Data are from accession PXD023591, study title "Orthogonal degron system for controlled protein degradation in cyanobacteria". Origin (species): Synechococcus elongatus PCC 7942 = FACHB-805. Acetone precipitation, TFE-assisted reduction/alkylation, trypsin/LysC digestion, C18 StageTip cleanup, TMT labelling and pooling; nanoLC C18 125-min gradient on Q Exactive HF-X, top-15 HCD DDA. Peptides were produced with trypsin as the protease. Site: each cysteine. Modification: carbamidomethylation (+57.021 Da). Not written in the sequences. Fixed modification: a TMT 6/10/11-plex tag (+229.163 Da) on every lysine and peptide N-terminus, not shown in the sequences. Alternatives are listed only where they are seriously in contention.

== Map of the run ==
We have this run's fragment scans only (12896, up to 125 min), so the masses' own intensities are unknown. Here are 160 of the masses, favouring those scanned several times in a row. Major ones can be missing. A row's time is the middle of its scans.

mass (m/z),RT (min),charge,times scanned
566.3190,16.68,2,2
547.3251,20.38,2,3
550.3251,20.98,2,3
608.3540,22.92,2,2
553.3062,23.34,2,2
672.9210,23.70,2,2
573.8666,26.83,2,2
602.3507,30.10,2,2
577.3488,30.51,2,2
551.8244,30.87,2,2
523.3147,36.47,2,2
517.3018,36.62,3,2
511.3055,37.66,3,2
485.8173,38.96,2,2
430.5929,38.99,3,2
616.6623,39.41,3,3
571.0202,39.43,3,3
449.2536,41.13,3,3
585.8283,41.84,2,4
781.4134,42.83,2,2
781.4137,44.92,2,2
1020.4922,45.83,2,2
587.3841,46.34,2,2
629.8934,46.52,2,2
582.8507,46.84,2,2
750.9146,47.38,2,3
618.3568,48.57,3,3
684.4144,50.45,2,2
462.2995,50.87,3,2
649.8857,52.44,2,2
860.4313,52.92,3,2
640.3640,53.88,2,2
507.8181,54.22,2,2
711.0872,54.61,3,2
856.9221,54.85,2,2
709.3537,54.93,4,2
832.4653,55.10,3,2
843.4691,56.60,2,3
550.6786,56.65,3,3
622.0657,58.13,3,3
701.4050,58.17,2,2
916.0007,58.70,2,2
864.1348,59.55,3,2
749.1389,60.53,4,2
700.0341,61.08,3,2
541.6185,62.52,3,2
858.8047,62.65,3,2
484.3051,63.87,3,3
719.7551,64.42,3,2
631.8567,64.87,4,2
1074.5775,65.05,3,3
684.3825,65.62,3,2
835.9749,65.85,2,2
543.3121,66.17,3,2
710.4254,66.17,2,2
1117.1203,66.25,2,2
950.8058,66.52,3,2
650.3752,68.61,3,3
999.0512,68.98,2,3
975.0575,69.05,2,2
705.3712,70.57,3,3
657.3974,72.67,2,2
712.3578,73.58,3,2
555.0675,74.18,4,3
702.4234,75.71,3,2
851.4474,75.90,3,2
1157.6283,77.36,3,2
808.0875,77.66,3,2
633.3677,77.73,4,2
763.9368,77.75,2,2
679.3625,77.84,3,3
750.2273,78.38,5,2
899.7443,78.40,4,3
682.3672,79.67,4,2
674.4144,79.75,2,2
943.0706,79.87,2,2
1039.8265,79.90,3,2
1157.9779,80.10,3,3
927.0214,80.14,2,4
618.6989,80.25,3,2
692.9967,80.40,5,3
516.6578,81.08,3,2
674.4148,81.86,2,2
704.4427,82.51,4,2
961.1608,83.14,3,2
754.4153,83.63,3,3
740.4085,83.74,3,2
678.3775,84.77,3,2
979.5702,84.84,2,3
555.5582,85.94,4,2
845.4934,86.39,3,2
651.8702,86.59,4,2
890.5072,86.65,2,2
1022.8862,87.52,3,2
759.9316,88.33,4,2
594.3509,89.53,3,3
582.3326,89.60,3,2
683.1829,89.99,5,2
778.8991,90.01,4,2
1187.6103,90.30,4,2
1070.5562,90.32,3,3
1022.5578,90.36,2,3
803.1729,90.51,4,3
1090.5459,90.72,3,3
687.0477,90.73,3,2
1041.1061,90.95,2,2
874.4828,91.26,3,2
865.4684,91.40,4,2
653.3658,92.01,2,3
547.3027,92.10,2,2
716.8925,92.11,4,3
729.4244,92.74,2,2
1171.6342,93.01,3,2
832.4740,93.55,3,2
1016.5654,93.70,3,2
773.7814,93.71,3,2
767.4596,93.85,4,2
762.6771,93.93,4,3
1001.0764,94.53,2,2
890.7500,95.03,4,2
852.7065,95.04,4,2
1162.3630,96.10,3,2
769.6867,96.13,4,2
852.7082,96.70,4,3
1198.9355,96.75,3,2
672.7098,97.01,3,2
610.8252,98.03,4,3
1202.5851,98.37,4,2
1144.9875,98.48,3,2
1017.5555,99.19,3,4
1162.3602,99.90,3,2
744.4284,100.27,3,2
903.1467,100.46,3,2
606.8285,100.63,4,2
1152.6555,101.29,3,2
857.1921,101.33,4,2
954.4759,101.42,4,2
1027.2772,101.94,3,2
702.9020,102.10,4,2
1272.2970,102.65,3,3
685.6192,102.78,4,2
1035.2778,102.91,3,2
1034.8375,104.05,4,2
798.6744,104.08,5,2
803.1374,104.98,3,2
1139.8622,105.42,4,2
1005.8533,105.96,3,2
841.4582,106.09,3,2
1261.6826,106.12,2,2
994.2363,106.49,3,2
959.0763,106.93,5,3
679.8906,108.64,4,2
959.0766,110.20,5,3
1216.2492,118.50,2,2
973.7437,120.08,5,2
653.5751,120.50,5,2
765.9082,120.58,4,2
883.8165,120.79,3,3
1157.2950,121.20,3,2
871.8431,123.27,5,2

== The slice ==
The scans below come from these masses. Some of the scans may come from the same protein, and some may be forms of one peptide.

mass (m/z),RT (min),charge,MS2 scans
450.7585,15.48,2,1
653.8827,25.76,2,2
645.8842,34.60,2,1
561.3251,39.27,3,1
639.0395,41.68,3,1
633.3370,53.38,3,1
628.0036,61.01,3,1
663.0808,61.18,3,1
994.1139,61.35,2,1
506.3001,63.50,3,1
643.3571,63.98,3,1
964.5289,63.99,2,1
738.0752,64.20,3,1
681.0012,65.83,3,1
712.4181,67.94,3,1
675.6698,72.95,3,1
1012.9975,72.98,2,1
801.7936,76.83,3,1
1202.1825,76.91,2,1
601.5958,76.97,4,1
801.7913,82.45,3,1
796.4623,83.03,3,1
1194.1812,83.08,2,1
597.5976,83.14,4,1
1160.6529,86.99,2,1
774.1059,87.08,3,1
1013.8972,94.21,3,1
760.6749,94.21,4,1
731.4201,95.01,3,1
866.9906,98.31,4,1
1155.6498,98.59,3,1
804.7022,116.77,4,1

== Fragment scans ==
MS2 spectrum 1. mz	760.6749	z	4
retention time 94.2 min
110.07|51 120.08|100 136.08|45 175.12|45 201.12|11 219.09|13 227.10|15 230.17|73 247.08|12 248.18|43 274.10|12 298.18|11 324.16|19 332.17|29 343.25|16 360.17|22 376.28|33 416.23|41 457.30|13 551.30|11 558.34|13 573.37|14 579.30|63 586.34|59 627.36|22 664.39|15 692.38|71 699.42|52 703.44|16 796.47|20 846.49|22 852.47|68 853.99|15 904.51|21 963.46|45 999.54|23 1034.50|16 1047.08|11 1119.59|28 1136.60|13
Marked peaks: y1 (175.12) | y5 (573.37) | y10 2+ (703.44) | y12 2+ (796.47) | y13 2+ (853.99) | y14 2+ (904.51) | y17 2+ (1047.08) | b1 (343.25) | b2 (457.30) | b3 (586.34) | b4 (699.42) | b5 (846.49) | b8 (1119.59) | a3 (558.34) | internal TGD (274.10) | imm. F (120.08) | imm. Y (136.08) | intact tag (230.17)
Peptide: LNELFTGDLTDADKVNYVSVVLR
Posterior probability: 0.99

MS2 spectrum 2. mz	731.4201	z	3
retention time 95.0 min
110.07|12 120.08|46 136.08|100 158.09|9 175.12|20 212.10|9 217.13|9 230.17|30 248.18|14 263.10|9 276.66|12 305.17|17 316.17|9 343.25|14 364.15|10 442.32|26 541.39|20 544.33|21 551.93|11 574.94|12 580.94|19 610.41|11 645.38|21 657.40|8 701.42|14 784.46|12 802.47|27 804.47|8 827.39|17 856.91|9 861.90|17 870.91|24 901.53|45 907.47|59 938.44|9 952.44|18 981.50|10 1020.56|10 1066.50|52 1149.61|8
Marked peaks: y1 (175.12) | y6 (657.40) | y7 (804.47) | y8 (901.53) | b1 (343.25) | b2 (442.32) | b3 (541.39) | b4 (701.42) | b5 (802.47) | y1-NH3 (158.09) | b5-H2O (784.46) | internal PFA (316.17) | imm. F (120.08) | intact tag (230.17)
Peptide: IVVCTIQTFPFALQAVR
Posterior probability: 0.99

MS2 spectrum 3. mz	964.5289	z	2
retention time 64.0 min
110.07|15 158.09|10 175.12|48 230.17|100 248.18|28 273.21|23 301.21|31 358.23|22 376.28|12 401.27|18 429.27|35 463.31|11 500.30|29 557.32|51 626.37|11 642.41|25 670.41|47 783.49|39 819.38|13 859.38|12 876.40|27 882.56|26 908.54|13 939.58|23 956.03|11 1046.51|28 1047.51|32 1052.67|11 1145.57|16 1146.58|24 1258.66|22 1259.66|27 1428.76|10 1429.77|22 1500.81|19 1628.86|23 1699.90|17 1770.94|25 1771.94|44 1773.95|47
Marked peaks: y1 (175.12) | y8 (819.38) | y9 (876.40) | y11 (1046.51) | y12 (1145.57) | y13 (1258.66) | y15 (1428.76) | b1 (301.21) | b2 (358.23) | b3 (429.27) | b4 (500.30) | b5 (557.32) | b6 (670.41) | b7 (783.49) | b8 (882.56) | b9 (939.58) | b10 (1052.67) | y1-NH3 (158.09) | y9-NH3 (859.38) | a1 (273.21) | a3 (401.27) | a6 (642.41) | intact tag (230.17) | y11 M+1 (1047.51) | y13 M+1 (1259.66)
Peptide: AGAAGILVGIGPGAACTSR
Posterior probability: 0.99

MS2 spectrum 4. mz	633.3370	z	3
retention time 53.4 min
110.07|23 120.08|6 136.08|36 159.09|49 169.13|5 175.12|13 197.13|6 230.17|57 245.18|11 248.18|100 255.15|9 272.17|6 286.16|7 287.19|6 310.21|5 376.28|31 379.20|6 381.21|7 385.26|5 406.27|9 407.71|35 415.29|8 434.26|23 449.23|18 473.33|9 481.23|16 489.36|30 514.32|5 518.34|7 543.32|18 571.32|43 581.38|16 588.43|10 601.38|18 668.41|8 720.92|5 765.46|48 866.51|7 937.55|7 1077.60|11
Marked peaks: y1 (175.12) | y2 (272.17) | y3 (385.26) | y5 (581.38) | y6 (668.41) | y7 (765.46) | y8 (866.51) | y9 (937.55) | b1 (287.19) | b2 (434.26) | b3 (571.32) | b3 2+ (286.16) | b4 2+ (379.20) | b5 2+ (407.71) | b6 2+ (481.23) | y2-NH3 (255.15) | y11-CH4SO (1077.60) | a2 (406.27) | a3 (543.32) | internal PV-CO (169.13) | internal PV (197.13) | internal PVL (310.21) | internal PSPV (381.21) | imm. H (110.07) | imm. F (120.08) | imm. W (159.09) | intact tag (230.17)
Peptide: GFHWGM[+15.9949]ATPSPVLPR
Posterior probability: 0.99

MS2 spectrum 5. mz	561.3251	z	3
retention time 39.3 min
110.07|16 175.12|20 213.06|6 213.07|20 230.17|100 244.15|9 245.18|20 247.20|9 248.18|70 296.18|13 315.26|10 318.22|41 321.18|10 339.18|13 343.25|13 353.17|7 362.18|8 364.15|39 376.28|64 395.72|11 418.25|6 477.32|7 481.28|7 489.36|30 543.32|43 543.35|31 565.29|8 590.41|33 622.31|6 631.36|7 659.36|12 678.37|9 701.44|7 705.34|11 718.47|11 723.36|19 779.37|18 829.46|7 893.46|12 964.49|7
Marked peaks: y1 (376.28) | y2 (489.36) | y2 2+ (245.18) | y3 (590.41) | y4 (718.47) | b2 (418.25) | b3 (565.29) | b4 (622.31) | b5 (723.36) | b7 (893.46) | b8 (964.49) | y4-NH3 (701.44) | b5-CH4SO (659.36) | b5-H2O (705.34) | b7-CH4SO (829.46) | intact tag (230.17)
Peptide: TSM[+15.9949]GTLGAQTLK
Posterior probability: 0.99

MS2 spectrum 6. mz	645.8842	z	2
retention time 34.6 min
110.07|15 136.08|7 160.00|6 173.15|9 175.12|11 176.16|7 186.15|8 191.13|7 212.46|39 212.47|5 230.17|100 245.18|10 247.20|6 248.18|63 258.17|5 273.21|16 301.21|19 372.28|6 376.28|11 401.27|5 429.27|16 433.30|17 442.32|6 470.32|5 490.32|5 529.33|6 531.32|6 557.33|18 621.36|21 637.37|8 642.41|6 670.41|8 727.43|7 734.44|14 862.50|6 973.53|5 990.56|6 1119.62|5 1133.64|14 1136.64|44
Marked peaks: y1 (376.28) | y2 (433.30) | y4 (621.36) | y5 (734.44) | y6 (862.50) | y7 (990.56) | b1 (301.21) | b2 (429.27) | b3 (557.33) | b4 (670.41) | b5 (727.43) | y7-NH3 (973.53) | a1 (273.21) | a2 (401.27) | a3 (529.33) | a4 (642.41) | precursor-NH3 2+ (637.37) | intact tag (230.17)
Peptide: AQQLGMGK
Posterior probability: 0.99

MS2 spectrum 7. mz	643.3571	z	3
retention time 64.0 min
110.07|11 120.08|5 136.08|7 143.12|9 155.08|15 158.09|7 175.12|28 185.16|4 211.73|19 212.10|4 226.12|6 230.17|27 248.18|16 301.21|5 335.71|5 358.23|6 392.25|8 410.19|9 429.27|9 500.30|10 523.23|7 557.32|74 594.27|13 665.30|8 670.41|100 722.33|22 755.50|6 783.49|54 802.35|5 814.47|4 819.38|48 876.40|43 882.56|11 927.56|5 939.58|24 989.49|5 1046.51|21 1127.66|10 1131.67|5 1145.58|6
The same neutral mass as scan 3, in a different charge state and at about the same time. Shared peaks include that scan's b7, b8, b9, y1, y8, y9, y11 and y12.
Marked peaks: y1 (175.12) | y4 (523.23) | y5 (594.27) | y6 (665.30) | y7 (722.33) | y8 (819.38) | y8 2+ (410.19) | y9 (876.40) | y10 (989.49) | y11 (1046.51) | y12 (1145.58) | b1 (301.21) | b2 (358.23) | b3 (429.27) | b4 (500.30) | b5 (557.32) | b6 (670.41) | b7 (783.49) | b8 (882.56) | b9 (939.58) | y1-NH3 (158.09) | y8-NH3 (802.35) | a7 (755.50) | internal GP (155.08) | internal GPG (212.10) | internal PGA (226.12) | intact tag (230.17)
Peptide: AGAAGILVGIGPGAACTSR
Posterior probability: 0.99

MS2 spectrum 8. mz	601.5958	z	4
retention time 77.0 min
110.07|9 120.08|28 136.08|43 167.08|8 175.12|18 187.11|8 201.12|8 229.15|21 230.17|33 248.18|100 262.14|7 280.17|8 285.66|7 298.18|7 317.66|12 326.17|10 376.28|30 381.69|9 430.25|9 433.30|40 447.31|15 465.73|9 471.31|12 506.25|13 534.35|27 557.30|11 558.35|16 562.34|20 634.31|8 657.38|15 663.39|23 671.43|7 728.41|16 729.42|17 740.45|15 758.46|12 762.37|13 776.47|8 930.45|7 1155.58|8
Marked peaks: y1 (376.28) | y2 (433.30) | y3 (562.34) | y4 (663.39) | y5 (776.47) | b2 (506.25) | b3 (634.31) | b4 (762.37) | y5-H2O (758.46) | b6-H2O (930.45) | internal PSL-H2O (280.17) | internal PSL (298.18) | intact tag (230.17)
Peptide: EM[+15.9949]QQVSVVIAPSLLTEGK
Posterior probability: 0.90

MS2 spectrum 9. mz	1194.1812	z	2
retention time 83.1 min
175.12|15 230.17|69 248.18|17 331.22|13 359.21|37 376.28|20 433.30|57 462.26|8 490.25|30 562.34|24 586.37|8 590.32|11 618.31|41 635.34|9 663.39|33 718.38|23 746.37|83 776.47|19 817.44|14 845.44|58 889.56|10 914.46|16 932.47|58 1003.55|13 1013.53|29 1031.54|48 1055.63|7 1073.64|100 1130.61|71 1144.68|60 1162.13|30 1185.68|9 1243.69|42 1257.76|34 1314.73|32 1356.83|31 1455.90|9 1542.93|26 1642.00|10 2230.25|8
Against scan 8, the neutral mass is about 16.01 Da lighter. Recurring here: scan 8's y1, y2, y3, y4 and y5. Shifted by that mass: scan 8's b2 to 490.25, b3 to 618.31, b4 to 746.37.
Marked peaks: y1 (376.28) | y2 (433.30) | y3 (562.34) | y4 (663.39) | y5 (776.47) | y6 (889.56) | y8 (1073.64) | y9 (1144.68) | y10 (1257.76) | y11 (1356.83) | y12 (1455.90) | y13 (1542.93) | y14 (1642.00) | b1 (359.21) | b2 (490.25) | b3 (618.31) | b4 (746.37) | b5 (845.44) | b6 (932.47) | b7 (1031.54) | b8 (1130.61) | b9 (1243.69) | b10 (1314.73) | y8-H2O (1055.63) | b6-H2O (914.46) | b7-H2O (1013.53) | a1 (331.22) | a2 (462.26) | a3 (590.32) | a4 (718.38) | a5 (817.44) | a7 (1003.55) | precursor-NH3 2+ (1185.68) | intact tag (230.17)
Peptide: EMQQVSVVIAPSLLTEGK
Posterior probability: 0.99

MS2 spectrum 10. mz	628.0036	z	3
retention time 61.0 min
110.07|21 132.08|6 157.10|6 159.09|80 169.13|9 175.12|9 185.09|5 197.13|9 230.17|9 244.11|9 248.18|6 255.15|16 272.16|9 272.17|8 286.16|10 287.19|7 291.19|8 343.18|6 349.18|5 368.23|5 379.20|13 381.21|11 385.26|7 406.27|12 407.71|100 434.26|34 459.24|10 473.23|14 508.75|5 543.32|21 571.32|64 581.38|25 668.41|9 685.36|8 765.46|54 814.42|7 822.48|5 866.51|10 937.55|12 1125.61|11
Compared with scan 4, the neutral mass is about 16.00 Da lighter. Recurring here: that scan's y1, y2, y3, y5, y6, y7, y8 and y9. Shifted by that mass, divided by the ion's charge: scan 4's b6 2+ to 473.23.
Marked peaks: y1 (175.12) | y2 (272.17) | y3 (385.26) | y5 (581.38) | y5 2+ (291.19) | y6 (668.41) | y7 (765.46) | y8 (866.51) | y9 (937.55) | y11 (1125.61) | b1 (287.19) | b2 (434.26) | b3 (571.32) | b3 2+ (286.16) | b4 2+ (379.20) | b5 (814.42) | b5 2+ (407.71) | b6 2+ (473.23) | b7 2+ (508.75) | y2-NH3 (255.15) | y3-NH3 (368.23) | a2 (406.27) | a3 (543.32) | internal PS-CO (157.10) | internal PV-CO (169.13) | internal PS (185.09) | internal PV (197.13) | internal WG (244.11) | internal PSPV (381.21) | imm. H (110.07) | imm. W (159.09) | intact tag (230.17)
Peptide: GFHWGMATPSPVLPR
Posterior probability: 0.99

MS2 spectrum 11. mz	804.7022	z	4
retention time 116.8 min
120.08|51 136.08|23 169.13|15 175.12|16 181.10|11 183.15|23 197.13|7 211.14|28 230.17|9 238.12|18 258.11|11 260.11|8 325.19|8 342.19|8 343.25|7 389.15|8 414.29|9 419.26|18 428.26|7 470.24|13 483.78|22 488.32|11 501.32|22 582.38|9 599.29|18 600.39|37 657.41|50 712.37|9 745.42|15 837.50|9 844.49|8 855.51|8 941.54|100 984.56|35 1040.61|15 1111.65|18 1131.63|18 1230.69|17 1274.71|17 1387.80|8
Marked peaks: y1 (175.12) | y4 (488.32) | y6 (745.42) | y7 (844.49) | y8 (941.54) | y9 (1040.61) | y10 (1111.65) | y11 (1274.71) | y12 (1387.80) | b1 (343.25) | b2 (414.29) | b3 (501.32) | b4 (600.39) | b5 (657.41) | b7 (855.51) | b8 (984.56) | b9 (1131.63) | b10 (1230.69) | b4-H2O (582.38) | b7-H2O (837.50) | internal VP-CO (169.13) | internal PL-CO (183.15) | internal VP (197.13) | internal PL (211.14) | internal QE (258.11) | internal MQ (260.11) | internal PVQ (325.19) | internal PLM (342.19) | internal MQE (389.15) | internal PLMQ (470.24) | internal PLMQE (599.29) | internal PLMQEL (712.37) | imm. F (120.08) | imm. Y (136.08) | intact tag (230.17)
Peptide: IASVGPTEFVPLMQELYAVPVQESLIR
Posterior probability: 0.90

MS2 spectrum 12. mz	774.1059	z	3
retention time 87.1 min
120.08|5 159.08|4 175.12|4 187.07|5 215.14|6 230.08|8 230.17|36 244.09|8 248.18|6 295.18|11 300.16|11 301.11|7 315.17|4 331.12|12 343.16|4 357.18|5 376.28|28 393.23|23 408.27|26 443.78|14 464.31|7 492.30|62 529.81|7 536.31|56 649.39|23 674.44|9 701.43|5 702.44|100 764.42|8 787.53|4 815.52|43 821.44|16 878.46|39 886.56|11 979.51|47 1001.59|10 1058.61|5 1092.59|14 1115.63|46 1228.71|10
Marked peaks: y1 (376.28) | y2 (536.31) | y3 (649.39) | y4 (764.42) | y5 (821.44) | y6 (878.46) | y7 (979.51) | y8 (1092.59) | b1 (393.23) | b2 (492.30) | b4 (702.44) | b5 (815.52) | b6 (886.56) | b7 (1001.59) | b8 (1058.61) | b9 (1115.63) | b10 (1228.71) | a2 (464.31) | a4 (674.44) | a5 (787.53) | internal TG (159.08) | internal AD (187.07) | internal IT (215.14) | internal DGG (230.08) | internal ADG (244.09) | internal IAD (300.16) | internal ADGG (301.11) | internal TGGD (331.12) | internal DGGL (343.16) | internal IADG (357.18) | intact tag (230.17)
Peptide: YVPIIADGGLITGGDICK
Posterior probability: 0.99

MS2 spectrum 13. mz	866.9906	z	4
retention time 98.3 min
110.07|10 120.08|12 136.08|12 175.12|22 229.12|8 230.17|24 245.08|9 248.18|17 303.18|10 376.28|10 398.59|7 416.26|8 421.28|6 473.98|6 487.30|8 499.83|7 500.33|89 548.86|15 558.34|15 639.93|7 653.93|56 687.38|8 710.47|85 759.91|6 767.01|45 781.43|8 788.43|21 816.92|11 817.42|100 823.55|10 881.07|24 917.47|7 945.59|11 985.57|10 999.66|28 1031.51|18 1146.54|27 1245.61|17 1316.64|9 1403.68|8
Marked peaks: y1 (175.12) | y2 (303.18) | y3 (416.26) | y4 (487.30) | y5 (558.34) | y6 (687.38) | y7 (788.43) | y8 (917.47) | y9 (1031.51) | y10 (1146.54) | y11 (1245.61) | y12 (1316.64) | y13 (1403.68) | b5 (999.66) | b5 2+ (500.33) | b6 2+ (548.86) | b8 2+ (653.93) | b9 2+ (710.47) | b10 2+ (767.01) | b11 2+ (823.55) | b12 2+ (881.07) | b13 2+ (945.59) | internal LD (229.12) | internal DE (245.08) | internal PPIL (421.28) | intact tag (230.17)
Peptide: AILKDPPILILDEATSAVDNETEAAIQR
Posterior probability: 0.99

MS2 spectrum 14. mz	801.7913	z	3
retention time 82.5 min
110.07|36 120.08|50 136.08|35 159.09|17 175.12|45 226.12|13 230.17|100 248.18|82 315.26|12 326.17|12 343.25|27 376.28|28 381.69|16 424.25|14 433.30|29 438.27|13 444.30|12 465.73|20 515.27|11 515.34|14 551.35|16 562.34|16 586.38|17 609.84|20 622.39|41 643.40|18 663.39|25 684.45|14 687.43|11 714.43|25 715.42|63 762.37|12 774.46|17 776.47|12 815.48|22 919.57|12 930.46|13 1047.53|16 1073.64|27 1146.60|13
The same neutral mass as scan 8, at another charge, but 5 min later. The peaks in common include that scan's b4, y1, y2, y3, y4 and y5.
Marked peaks: y1 (376.28) | y2 (433.30) | y3 (562.34) | y4 (663.39) | y5 (776.47) | y8 (1073.64) | b4 (762.37) | b7 (1047.53) | b8 (1146.60) | b6-H2O (930.46) | intact tag (230.17)
Peptide: EM[+15.9949]QQVSVVIAPSLLTEGK
Posterior probability: 0.99

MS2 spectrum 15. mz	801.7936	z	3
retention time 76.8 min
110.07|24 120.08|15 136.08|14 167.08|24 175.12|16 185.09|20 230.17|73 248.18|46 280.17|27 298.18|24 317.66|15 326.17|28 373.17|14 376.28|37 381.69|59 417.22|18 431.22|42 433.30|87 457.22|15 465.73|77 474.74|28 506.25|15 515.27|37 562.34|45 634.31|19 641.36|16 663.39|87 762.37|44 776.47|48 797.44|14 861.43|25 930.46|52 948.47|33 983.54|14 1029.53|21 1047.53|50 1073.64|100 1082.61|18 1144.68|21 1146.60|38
The same neutral mass as scan 8, in a different charge state and at about the same time. The peaks in common include that scan's b2, b3, b4, y1, y2, y3, y4 and y5.
Marked peaks: y1 (376.28) | y2 (433.30) | y3 (562.34) | y4 (663.39) | y5 (776.47) | y8 (1073.64) | y9 (1144.68) | b2 (506.25) | b3 (634.31) | b4 (762.37) | b5 (861.43) | b6 (948.47) | b7 (1047.53) | b8 (1146.60) | b5-CH4SO (797.44) | b6-H2O (930.46) | b7-CH4SO (983.54) | b7-H2O (1029.53) | b8-CH4SO (1082.61) | internal PS-H2O (167.08) | internal PS (185.09) | internal PSL-H2O (280.17) | internal PSL (298.18) | intact tag (230.17)
Peptide: EM[+15.9949]QQVSVVIAPSLLTEGK
Posterior probability: 0.99

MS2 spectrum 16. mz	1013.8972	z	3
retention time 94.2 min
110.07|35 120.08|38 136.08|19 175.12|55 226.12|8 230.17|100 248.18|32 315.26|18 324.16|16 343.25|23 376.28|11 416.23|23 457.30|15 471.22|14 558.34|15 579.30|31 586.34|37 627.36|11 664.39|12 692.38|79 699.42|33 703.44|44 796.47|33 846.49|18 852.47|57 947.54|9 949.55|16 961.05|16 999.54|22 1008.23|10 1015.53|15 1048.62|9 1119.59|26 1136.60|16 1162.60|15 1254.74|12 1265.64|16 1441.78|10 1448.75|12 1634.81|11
The same neutral mass as scan 1, in a different charge state and at about the same time. The peaks in common include that scan's b2, b3, b4, b5, b8, y1, y10 2+ and y12 2+.
Marked peaks: y1 (175.12) | y8 (949.55) | y9 (1048.62) | y10 2+ (703.44) | y12 2+ (796.47) | y15 2+ (961.05) | b1 (343.25) | b2 (457.30) | b3 (586.34) | b4 (699.42) | b5 (846.49) | b6 (947.54) | b8 (1119.59) | b11 (1448.75) | b13 (1634.81) | a1 (315.26) | a3 (558.34) | precursor-NH3 3+ (1008.23) | imm. F (120.08) | imm. Y (136.08) | intact tag (230.17)
Peptide: LNELFTGDLTDADKVNYVSVVLR
Posterior probability: 0.99

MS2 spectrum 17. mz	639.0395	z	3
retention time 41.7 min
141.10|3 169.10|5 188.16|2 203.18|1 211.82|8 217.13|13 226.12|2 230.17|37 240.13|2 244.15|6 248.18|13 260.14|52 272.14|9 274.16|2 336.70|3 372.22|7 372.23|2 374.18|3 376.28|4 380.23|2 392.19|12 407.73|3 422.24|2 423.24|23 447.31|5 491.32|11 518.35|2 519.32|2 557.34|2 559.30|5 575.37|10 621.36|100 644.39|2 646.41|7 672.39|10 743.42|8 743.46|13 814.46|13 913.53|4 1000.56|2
Marked peaks: y1 (376.28) | y2 (447.31) | y3 (518.35) | y4 (575.37) | y5 (646.41) | y6 (743.46) | y6 2+ (372.23) | b4 (559.30) | b5 (672.39) | b6 (743.42) | b7 (814.46) | b8 (913.53) | b9 (1000.56) | a5 (644.39) | internal PAG (226.12) | intact tag (230.17)
Peptide: SQGGIAAVSATPAGAAK
Posterior probability: 0.99

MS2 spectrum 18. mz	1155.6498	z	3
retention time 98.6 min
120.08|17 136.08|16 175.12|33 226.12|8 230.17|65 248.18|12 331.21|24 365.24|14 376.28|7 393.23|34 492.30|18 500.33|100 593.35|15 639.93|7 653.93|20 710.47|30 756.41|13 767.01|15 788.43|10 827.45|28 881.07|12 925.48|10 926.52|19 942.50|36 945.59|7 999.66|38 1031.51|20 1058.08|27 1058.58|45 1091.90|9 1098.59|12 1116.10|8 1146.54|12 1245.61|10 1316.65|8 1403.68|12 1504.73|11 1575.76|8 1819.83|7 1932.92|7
The same neutral mass as scan 13, at another charge and at about the same time. Recurring here: that scan's b13 2+, y1, y7, y9, y10, y11, y12 and y13.
Marked peaks: y1 (175.12) | y7 (788.43) | y9 (1031.51) | y10 (1146.54) | y11 (1245.61) | y12 (1316.65) | y13 (1403.68) | y14 (1504.73) | y15 (1575.76) | y17 (1819.83) | y18 (1932.92) | b5 (999.66) | b5 2+ (500.33) | b8 2+ (653.93) | b9 2+ (710.47) | b10 2+ (767.01) | b12 2+ (881.07) | b13 2+ (945.59) | intact tag (230.17)
Peptide: AILKDPPILILDEATSAVDNETEAAIQR
Posterior probability: 0.99

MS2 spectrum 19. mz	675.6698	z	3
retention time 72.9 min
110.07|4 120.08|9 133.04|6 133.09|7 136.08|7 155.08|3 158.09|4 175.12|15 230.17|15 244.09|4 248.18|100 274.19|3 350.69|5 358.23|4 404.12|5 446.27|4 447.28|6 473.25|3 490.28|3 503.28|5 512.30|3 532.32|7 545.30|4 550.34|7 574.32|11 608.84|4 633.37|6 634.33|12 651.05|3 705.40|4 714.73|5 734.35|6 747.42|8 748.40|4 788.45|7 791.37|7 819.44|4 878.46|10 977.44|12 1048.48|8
Marked peaks: y1 (175.12) | y4 (490.28) | y6 (634.33) | y7 (747.42) | y8 (878.46) | b2 (503.28) | b3 (574.32) | b4 (734.35) | b5 (791.37) | b7 (977.44) | b8 (1048.48) | y1-NH3 (158.09) | y4-NH3 (473.25) | internal GAD (244.09) | internal CGAD (404.12) | imm. F (120.08) | imm. C(cam) (133.04) | intact tag (230.17)
Peptide: CIACGADAVMIGSPFAR
Posterior probability: 0.99

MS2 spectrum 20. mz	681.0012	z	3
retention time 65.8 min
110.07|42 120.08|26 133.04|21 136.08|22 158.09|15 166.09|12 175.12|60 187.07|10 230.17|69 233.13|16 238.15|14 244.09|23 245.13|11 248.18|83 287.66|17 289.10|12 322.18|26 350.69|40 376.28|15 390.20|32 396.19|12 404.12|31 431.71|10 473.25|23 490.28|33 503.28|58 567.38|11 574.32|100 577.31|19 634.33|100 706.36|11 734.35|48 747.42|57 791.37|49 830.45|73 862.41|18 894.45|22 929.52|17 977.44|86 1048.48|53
Relative to scan 19, this peptide measures about 15.99 Da heavier. The peaks in common include that scan's b4, b5, b7, b8, y1, y4, y6 and y7. Shifted by that mass: scan 19's y8 to 894.45.
Marked peaks: y1 (175.12) | y4 (490.28) | y5 (577.31) | y6 (634.33) | y7 (747.42) | y8 (894.45) | b1 (390.20) | b2 (503.28) | b3 (574.32) | b4 (734.35) | b5 (791.37) | b6 (862.41) | b7 (977.44) | b8 (1048.48) | y1-NH3 (158.09) | y4-NH3 (473.25) | y8-CH4SO (830.45) | y9-CH4SO (929.52) | a4 (706.36) | internal AD (187.07) | internal GAD (244.09) | internal PF (245.13) | internal ACG (289.10) | internal CGAD (404.12) | imm. F (120.08) | imm. C(cam) (133.04) | intact tag (230.17)
Peptide: CIACGADAVM[+15.9949]IGSPFAR
Posterior probability: 0.99

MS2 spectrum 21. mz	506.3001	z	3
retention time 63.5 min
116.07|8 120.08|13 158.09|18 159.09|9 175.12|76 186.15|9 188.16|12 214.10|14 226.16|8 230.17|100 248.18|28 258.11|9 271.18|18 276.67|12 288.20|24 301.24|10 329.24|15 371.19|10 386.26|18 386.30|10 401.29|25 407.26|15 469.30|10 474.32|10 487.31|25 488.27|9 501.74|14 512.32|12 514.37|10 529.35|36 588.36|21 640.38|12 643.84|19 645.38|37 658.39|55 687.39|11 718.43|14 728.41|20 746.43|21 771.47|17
Marked peaks: y1 (175.12) | y2 (288.20) | y3 (401.29) | y4 (529.35) | y5 (658.39) | y6 (771.47) | b1 (329.24) | b2 (386.26) | b3 (487.31) | b4 (588.36) | b5 (645.38) | b6 (746.43) | y1-NH3 (158.09) | y2-NH3 (271.18) | y4-NH3 (512.32) | y5-H2O (640.38) | b3-H2O (469.30) | b6-H2O (728.41) | a1 (301.24) | a6 (718.43) | internal EQ (258.11) | internal LEQ (371.19) | intact tag (230.17)
Peptide: VGTTGTLEQILR
Posterior probability: 0.99

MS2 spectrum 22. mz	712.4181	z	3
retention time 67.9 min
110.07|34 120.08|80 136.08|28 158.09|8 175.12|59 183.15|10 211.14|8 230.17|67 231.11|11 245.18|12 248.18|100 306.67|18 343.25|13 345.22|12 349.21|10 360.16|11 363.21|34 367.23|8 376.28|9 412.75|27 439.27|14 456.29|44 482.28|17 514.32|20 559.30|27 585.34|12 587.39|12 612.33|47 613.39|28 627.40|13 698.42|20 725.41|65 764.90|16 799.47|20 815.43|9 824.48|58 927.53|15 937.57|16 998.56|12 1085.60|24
Marked peaks: y1 (175.12) | y4 (456.29) | y5 (585.34) | y6 (698.42) | y7 (799.47) | y8 (927.53) | y9 (998.56) | y10 (1085.60) | b1 (367.23) | b4 (612.33) | b4 2+ (306.67) | b5 (725.41) | b5 2+ (363.21) | b6 (824.48) | b6 2+ (412.75) | b7 (937.57) | y1-NH3 (158.09) | y4-NH3 (439.27) | internal PL-CO (183.15) | internal PL (211.14) | imm. H (110.07) | intact tag (230.17)
Peptide: HSSALVILSAQTLEPLAR
Posterior probability: 0.99

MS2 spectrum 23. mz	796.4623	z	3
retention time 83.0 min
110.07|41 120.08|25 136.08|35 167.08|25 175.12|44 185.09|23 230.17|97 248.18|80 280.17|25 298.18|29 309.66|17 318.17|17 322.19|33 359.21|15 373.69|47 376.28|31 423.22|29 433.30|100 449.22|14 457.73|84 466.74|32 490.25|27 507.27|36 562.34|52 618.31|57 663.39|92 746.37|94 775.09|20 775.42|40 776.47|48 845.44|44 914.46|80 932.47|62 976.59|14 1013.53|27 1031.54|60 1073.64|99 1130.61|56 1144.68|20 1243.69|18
The same neutral mass as scan 9, in a different charge state and at about the same time. The peaks in common include that scan's b9, y1, y2, y3, y4, y5, y8 and y9.
Marked peaks: y1 (376.28) | y2 (433.30) | y3 (562.34) | y4 (663.39) | y5 (776.47) | y7 (976.59) | y8 (1073.64) | y9 (1144.68) | b1 (359.21) | b2 (490.25) | b3 (618.31) | b4 (746.37) | b5 (845.44) | b6 (932.47) | b7 (1031.54) | b8 (1130.61) | b9 (1243.69) | b6-H2O (914.46) | b7-H2O (1013.53) | internal PS-H2O (167.08) | internal PS (185.09) | internal PSL-H2O (280.17) | internal PSL (298.18) | intact tag (230.17)
Peptide: EMQQVSVVIAPSLLTEGK
Posterior probability: 0.99

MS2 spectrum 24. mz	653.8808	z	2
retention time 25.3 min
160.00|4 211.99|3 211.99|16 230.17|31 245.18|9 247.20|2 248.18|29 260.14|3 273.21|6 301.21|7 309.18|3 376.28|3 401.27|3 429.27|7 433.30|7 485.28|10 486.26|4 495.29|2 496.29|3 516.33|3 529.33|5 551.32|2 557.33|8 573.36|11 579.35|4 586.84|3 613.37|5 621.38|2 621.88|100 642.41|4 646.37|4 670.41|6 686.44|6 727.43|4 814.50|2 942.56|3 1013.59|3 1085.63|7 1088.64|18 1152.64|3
Compared with scan 6, this peptide measures about 15.99 Da heavier. The peaks in common include that scan's b1, b2, b3, b4, b5, y1 and y2.
Marked peaks: y1 (376.28) | y2 (433.30) | b1 (301.21) | b2 (429.27) | b3 (557.33) | b4 (670.41) | b5 (727.43) | y3-CH4SO (516.33) | y4-CH4SO (573.36) | y5-CH4SO (686.44) | y6-CH4SO (814.50) | y7-CH4SO (942.56) | a1 (273.21) | a2 (401.27) | a3 (529.33) | a4 (642.41) | precursor-CH4SO 2+ (621.88) | intact tag (230.17)
Peptide: AQQLGM[+15.9949]GK
Posterior probability: 0.99

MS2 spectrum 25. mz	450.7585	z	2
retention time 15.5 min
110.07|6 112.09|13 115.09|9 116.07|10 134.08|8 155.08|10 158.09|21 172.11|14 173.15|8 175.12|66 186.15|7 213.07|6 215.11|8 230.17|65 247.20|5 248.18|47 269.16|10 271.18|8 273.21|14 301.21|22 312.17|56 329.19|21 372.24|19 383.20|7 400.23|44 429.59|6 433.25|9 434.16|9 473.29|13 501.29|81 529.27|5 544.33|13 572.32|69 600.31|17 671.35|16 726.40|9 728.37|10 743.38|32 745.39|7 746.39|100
Marked peaks: y1 (175.12) | y3 (329.19) | y4 (400.23) | y5 (529.27) | y6 (600.31) | b1 (301.21) | b2 (372.24) | b3 (501.29) | b4 (572.32) | b6 (726.40) | y1-NH3 (158.09) | y2-NH3 (215.11) | y3-NH3 (312.17) | y4-NH3 (383.20) | a1 (273.21) | a3 (473.29) | a4 (544.33) | internal PG (155.08) | imm. R-NH3 (112.09) | intact tag (230.17)
Peptide: AAEAPGR
Posterior probability: 0.99

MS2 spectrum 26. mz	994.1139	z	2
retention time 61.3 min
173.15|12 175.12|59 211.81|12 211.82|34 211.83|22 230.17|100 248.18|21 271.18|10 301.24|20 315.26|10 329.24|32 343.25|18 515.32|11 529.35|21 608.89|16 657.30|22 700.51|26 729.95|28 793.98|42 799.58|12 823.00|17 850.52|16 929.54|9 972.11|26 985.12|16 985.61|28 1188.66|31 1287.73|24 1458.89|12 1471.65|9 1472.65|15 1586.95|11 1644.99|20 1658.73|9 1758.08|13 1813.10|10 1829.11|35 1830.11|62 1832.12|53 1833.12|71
Relative to scan 21, the neutral mass is about 470.33 Da heavier. Recurring here: that scan's y1 and y4. Moved by the same mass: that scan's b1 to 799.58 (b3 here).
Marked peaks: y1 (175.12) | y4 (529.35) | y8 (929.54) | y11 (1188.66) | y12 (1287.73) | y13 (1644.99) | y13 2+ (823.00) | b1 (343.25) | b2 (700.51) | b3 (799.58) | b8 2+ (608.89) | b10 (1458.89) | b10 2+ (729.95) | b11 (1586.95) | b11 2+ (793.98) | b12 2+ (850.52) | y2-NH3 (271.18) | a1 (315.26) | precursor-H2O 2+ (985.12) | precursor-NH3 2+ (985.61) | intact tag (230.17)
Peptide: IKVGTTGTLEQILR
Posterior probability: 0.99

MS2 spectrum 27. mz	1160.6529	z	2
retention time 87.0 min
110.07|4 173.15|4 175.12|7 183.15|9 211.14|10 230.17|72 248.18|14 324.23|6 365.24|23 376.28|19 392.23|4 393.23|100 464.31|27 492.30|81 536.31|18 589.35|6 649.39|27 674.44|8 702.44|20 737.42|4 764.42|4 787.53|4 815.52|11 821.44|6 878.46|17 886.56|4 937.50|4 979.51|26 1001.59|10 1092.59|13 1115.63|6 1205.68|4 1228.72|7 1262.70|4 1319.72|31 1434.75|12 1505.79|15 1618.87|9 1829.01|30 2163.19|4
The same neutral mass as scan 12, in a different charge state and at about the same time. The peaks in common include that scan's y1, y2, y3, y4, y5, y6, y7 and y8.
Marked peaks: y1 (376.28) | y2 (536.31) | y3 (649.39) | y4 (764.42) | y5 (821.44) | y6 (878.46) | y7 (979.51) | y8 (1092.59) | y9 (1205.68) | y10 (1262.70) | y11 (1319.72) | y12 (1434.75) | y13 (1505.79) | y14 (1618.87) | y16 (1829.01) | b1 (393.23) | b2 (492.30) | b3 (589.35) | b4 (702.44) | b5 (815.52) | b6 (886.56) | b7 (1001.59) | b9 (1115.63) | b10 (1228.72) | a1 (365.24) | a2 (464.31) | a4 (674.44) | a5 (787.53) | internal PI-CO (183.15) | internal PI (211.14) | internal PII (324.23) | intact tag (230.17)
Peptide: YVPIIADGGLITGGDICK
Posterior probability: 0.99

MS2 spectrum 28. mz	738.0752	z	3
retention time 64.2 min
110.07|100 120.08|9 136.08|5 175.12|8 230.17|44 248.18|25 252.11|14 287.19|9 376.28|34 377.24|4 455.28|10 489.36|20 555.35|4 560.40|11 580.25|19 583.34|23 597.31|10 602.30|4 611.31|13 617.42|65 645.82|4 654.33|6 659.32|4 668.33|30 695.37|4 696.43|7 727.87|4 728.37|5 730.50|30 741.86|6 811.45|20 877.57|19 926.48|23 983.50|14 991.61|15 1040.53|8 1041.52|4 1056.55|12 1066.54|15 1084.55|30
Marked peaks: y1 (376.28) | y2 (489.36) | y3 (560.40) | y4 (617.42) | y5 (730.50) | y6 (877.57) | y7 (991.61) | b1 (287.19) | b3 (455.28) | b4 (583.34) | b5 (696.43) | b6 (811.45) | b7 (926.48) | b8 (983.50) | b9 (1084.55) | b10 2+ (611.31) | b11 2+ (668.33) | b12 2+ (741.86) | b9-H2O (1066.54) | b10-H2O 2+ (602.30) | b11-H2O 2+ (659.32) | a4 (555.35) | a9 (1056.55) | internal HN (252.11) | imm. H (110.07) | imm. F (120.08) | intact tag (230.17)
Peptide: GPAQLDDGTHNFLGALK
Posterior probability: 0.99

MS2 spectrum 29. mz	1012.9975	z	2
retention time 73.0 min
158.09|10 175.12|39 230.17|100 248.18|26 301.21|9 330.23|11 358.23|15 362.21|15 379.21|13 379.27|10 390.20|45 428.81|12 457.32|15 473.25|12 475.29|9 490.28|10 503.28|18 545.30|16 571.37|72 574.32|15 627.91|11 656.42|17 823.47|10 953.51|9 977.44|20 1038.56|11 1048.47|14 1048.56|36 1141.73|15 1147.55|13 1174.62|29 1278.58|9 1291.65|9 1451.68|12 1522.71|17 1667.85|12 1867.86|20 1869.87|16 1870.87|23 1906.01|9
The same neutral mass as scan 19, at another charge and at about the same time. Recurring here: that scan's b2, b3, b7, b8, y1 and y4.
Marked peaks: y1 (175.12) | y4 (490.28) | y10 (1048.56) | y13 (1291.65) | y14 (1451.68) | y15 (1522.71) | b1 (390.20) | b2 (503.28) | b3 (574.32) | b7 (977.44) | b8 (1048.47) | b9 (1147.55) | b10 (1278.58) | y1-NH3 (158.09) | y4-NH3 (473.25) | a1 (362.21) | a2 (475.29) | intact tag (230.17)
Peptide: CIACGADAVMIGSPFAR
Posterior probability: 0.99
Probably co-isolated: AKVVGIDLGTTNSCVAVMEGGKPTVIANAEGFR [z=4] - y3 (379.21) | b7 (1141.73) | y11 (1174.62) | y16 (1906.01)

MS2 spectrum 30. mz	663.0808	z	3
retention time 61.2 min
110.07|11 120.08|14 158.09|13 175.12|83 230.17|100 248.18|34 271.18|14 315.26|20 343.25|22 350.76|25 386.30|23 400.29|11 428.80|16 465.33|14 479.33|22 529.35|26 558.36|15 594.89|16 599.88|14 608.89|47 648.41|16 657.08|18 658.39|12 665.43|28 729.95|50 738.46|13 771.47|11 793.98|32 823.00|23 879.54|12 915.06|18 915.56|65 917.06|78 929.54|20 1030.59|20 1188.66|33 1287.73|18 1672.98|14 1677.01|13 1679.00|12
The same neutral mass as scan 26, in a different charge state and at about the same time. Recurring here: that scan's b10 2+, b11 2+, y1, y4, y8, y11, y12 and y13 2+.
Marked peaks: y1 (175.12) | y4 (529.35) | y5 (658.39) | y6 (771.47) | y8 (929.54) | y9 (1030.59) | y11 (1188.66) | y12 (1287.73) | y13 2+ (823.00) | b1 (343.25) | b2 2+ (350.76) | b3 2+ (400.29) | b4 2+ (428.80) | b5 2+ (479.33) | b7 2+ (558.36) | b8 2+ (608.89) | b9 2+ (665.43) | b10 2+ (729.95) | b11 2+ (793.98) | y1-NH3 (158.09) | y2-NH3 (271.18) | b8-H2O 2+ (599.88) | a1 (315.26) | precursor-H2O 3+ (657.08) | intact tag (230.17)
Peptide: IKVGTTGTLEQILR
Posterior probability: 0.99

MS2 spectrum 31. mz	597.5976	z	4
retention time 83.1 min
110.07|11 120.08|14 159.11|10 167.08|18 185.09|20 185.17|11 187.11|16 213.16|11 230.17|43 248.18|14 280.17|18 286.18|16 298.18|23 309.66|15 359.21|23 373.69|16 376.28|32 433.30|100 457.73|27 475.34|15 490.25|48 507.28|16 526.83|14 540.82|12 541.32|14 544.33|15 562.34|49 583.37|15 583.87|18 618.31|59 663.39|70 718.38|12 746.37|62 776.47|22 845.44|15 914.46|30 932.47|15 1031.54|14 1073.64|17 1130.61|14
The same neutral mass as scan 23, at another charge and at about the same time. The peaks in common include that scan's b7, b8, y1, y2, y3, y4, y5 and y8.
Marked peaks: y1 (376.28) | y2 (433.30) | y3 (562.34) | y4 (663.39) | y5 (776.47) | y8 (1073.64) | b1 (359.21) | b2 (490.25) | b3 (618.31) | b4 (746.37) | b5 (845.44) | b6 (932.47) | b7 (1031.54) | b8 (1130.61) | y3-H2O (544.33) | b6-H2O (914.46) | a4 (718.38) | internal VS-CO (159.11) | internal PS-H2O (167.08) | internal PS (185.09) | internal VI-CO (185.17) | internal VS (187.11) | internal VI (213.16) | internal PSL-H2O (280.17) | internal VSV (286.18) | internal PSL (298.18) | intact tag (230.17)
Peptide: EMQQVSVVIAPSLLTEGK
Posterior probability: 0.99

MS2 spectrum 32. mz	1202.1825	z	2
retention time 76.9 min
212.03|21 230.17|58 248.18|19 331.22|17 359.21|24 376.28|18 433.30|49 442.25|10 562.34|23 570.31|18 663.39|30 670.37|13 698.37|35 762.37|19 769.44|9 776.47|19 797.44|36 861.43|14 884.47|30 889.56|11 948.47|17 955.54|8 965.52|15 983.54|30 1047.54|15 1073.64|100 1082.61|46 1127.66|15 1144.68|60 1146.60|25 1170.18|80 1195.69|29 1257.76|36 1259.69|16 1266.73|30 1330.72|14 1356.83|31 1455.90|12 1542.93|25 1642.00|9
Same neutral mass as scan 14, in a different charge state, but 6 min earlier. Recurring here: that scan's b7, b8, y1, y2, y3, y4, y5 and y8.
Marked peaks: y1 (376.28) | y2 (433.30) | y3 (562.34) | y4 (663.39) | y5 (776.47) | y6 (889.56) | y8 (1073.64) | y9 (1144.68) | y10 (1257.76) | y11 (1356.83) | y12 (1455.90) | y13 (1542.93) | y14 (1642.00) | b1 (359.21) | b4 (762.37) | b5 (861.43) | b6 (948.47) | b7 (1047.54) | b8 (1146.60) | b9 (1259.69) | b10 (1330.72) | y9-NH3 (1127.66) | b2-CH4SO (442.25) | b3-CH4SO (570.31) | b4-CH4SO (698.37) | b5-CH4SO (797.44) | b6-CH4SO (884.47) | b7-CH4SO (983.54) | b8-CH4SO (1082.61) | b9-CH4SO (1195.69) | b10-CH4SO (1266.73) | a1 (331.22) | precursor-CH4SO 2+ (1170.18) | intact tag (230.17)
Peptide: EM[+15.9949]QQVSVVIAPSLLTEGK
Posterior probability: 0.99

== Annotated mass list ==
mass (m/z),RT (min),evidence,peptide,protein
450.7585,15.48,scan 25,AAEAPGR,IMP dehydrogenase related 2 (Q31M58)
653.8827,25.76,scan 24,AQQLGM[+15.9949]GK,IMP dehydrogenase related 2 (Q31M58)
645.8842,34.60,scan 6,AQQLGMGK,IMP dehydrogenase related 2 (Q31M58)
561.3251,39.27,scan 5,TSM[+15.9949]GTLGAQTLK,IMP dehydrogenase related 2 (Q31M58)
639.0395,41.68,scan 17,SQGGIAAVSATPAGAAK,IMP dehydrogenase related 2 (Q31M58)
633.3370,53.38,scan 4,GFHWGM[+15.9949]ATPSPVLPR,IMP dehydrogenase related 2 (Q31M58)
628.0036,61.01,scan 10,GFHWGMATPSPVLPR,IMP dehydrogenase related 2 (Q31M58)
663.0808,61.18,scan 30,IKVGTTGTLEQILR,IMP dehydrogenase related 2 (Q31M58)
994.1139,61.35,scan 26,IKVGTTGTLEQILR,IMP dehydrogenase related 2 (Q31M58)
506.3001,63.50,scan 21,VGTTGTLEQILR,IMP dehydrogenase related 2 (Q31M58)
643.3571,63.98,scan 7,AGAAGILVGIGPGAACTSR,IMP dehydrogenase related 2 (Q31M58)
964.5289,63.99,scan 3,AGAAGILVGIGPGAACTSR,IMP dehydrogenase related 2 (Q31M58)
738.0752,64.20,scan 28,GPAQLDDGTHNFLGALK,IMP dehydrogenase related 2 (Q31M58)
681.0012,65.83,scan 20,CIACGADAVM[+15.9949]IGSPFAR,IMP dehydrogenase related 2 (Q31M58)
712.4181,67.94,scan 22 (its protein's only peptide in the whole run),HSSALVILSAQTLEPLAR,"Beta-carotene 15,15'-dioxygenase (Q31RU1) (rests on one peptide)"
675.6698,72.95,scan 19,CIACGADAVMIGSPFAR,IMP dehydrogenase related 2 (Q31M58)
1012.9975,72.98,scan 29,CIACGADAVMIGSPFAR,IMP dehydrogenase related 2 (Q31M58)
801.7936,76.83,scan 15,EM[+15.9949]QQVSVVIAPSLLTEGK,IMP dehydrogenase related 2 (Q31M58)
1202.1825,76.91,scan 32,EM[+15.9949]QQVSVVIAPSLLTEGK,IMP dehydrogenase related 2 (Q31M58)
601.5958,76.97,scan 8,EM[+15.9949]QQVSVVIAPSLLTEGK,IMP dehydrogenase related 2 (Q31M58)
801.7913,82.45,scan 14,EM[+15.9949]QQVSVVIAPSLLTEGK,IMP dehydrogenase related 2 (Q31M58)
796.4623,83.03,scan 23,EMQQVSVVIAPSLLTEGK,IMP dehydrogenase related 2 (Q31M58)
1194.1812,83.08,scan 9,EMQQVSVVIAPSLLTEGK,IMP dehydrogenase related 2 (Q31M58)
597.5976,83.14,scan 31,EMQQVSVVIAPSLLTEGK,IMP dehydrogenase related 2 (Q31M58)
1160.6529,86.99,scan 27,YVPIIADGGLITGGDICK,IMP dehydrogenase related 2 (Q31M58)
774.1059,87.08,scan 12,YVPIIADGGLITGGDICK,IMP dehydrogenase related 2 (Q31M58)
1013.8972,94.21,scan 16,LNELFTGDLTDADKVNYVSVVLR,DEAD/DEAH box helicase-like (Q31PC4)
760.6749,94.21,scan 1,LNELFTGDLTDADKVNYVSVVLR,DEAD/DEAH box helicase-like (Q31PC4)
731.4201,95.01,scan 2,IVVCTIQTFPFALQAVR,DEAD/DEAH box helicase-like (Q31PC4)
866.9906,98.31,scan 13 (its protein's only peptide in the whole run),AILKDPPILILDEATSAVDNETEAAIQR,ATPase (Q31LD0) (rests on one peptide)
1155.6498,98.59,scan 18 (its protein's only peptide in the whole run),AILKDPPILILDEATSAVDNETEAAIQR,ATPase (Q31LD0) (rests on one peptide)
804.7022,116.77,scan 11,IASVGPTEFVPLMQELYAVPVQESLIR,IMP dehydrogenase related 2 (Q31M58)

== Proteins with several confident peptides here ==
- Scans 1, 2 and 16: 2 peptides of DEAD/DEAH box helicase-like (Synpcc7942_1065, Q31PC4). These scans cover residues 394-410 and 939-961 of its 1039 residues.
- Scans 3, 4, 5, 6, 7, 8, 9, 10, 11, 12, 14, 15, 17, 19, 20, 21, 23, 24, 25, 26, 27, 28, 29, 30, 31 and 32: 13 peptides of IMP dehydrogenase related 2 (Synpcc7942_1831, Q31M58). These scans cover residues 94-120, 128-144, 207-225, 255-311, 315-375 and 380-387 of its 387 residues.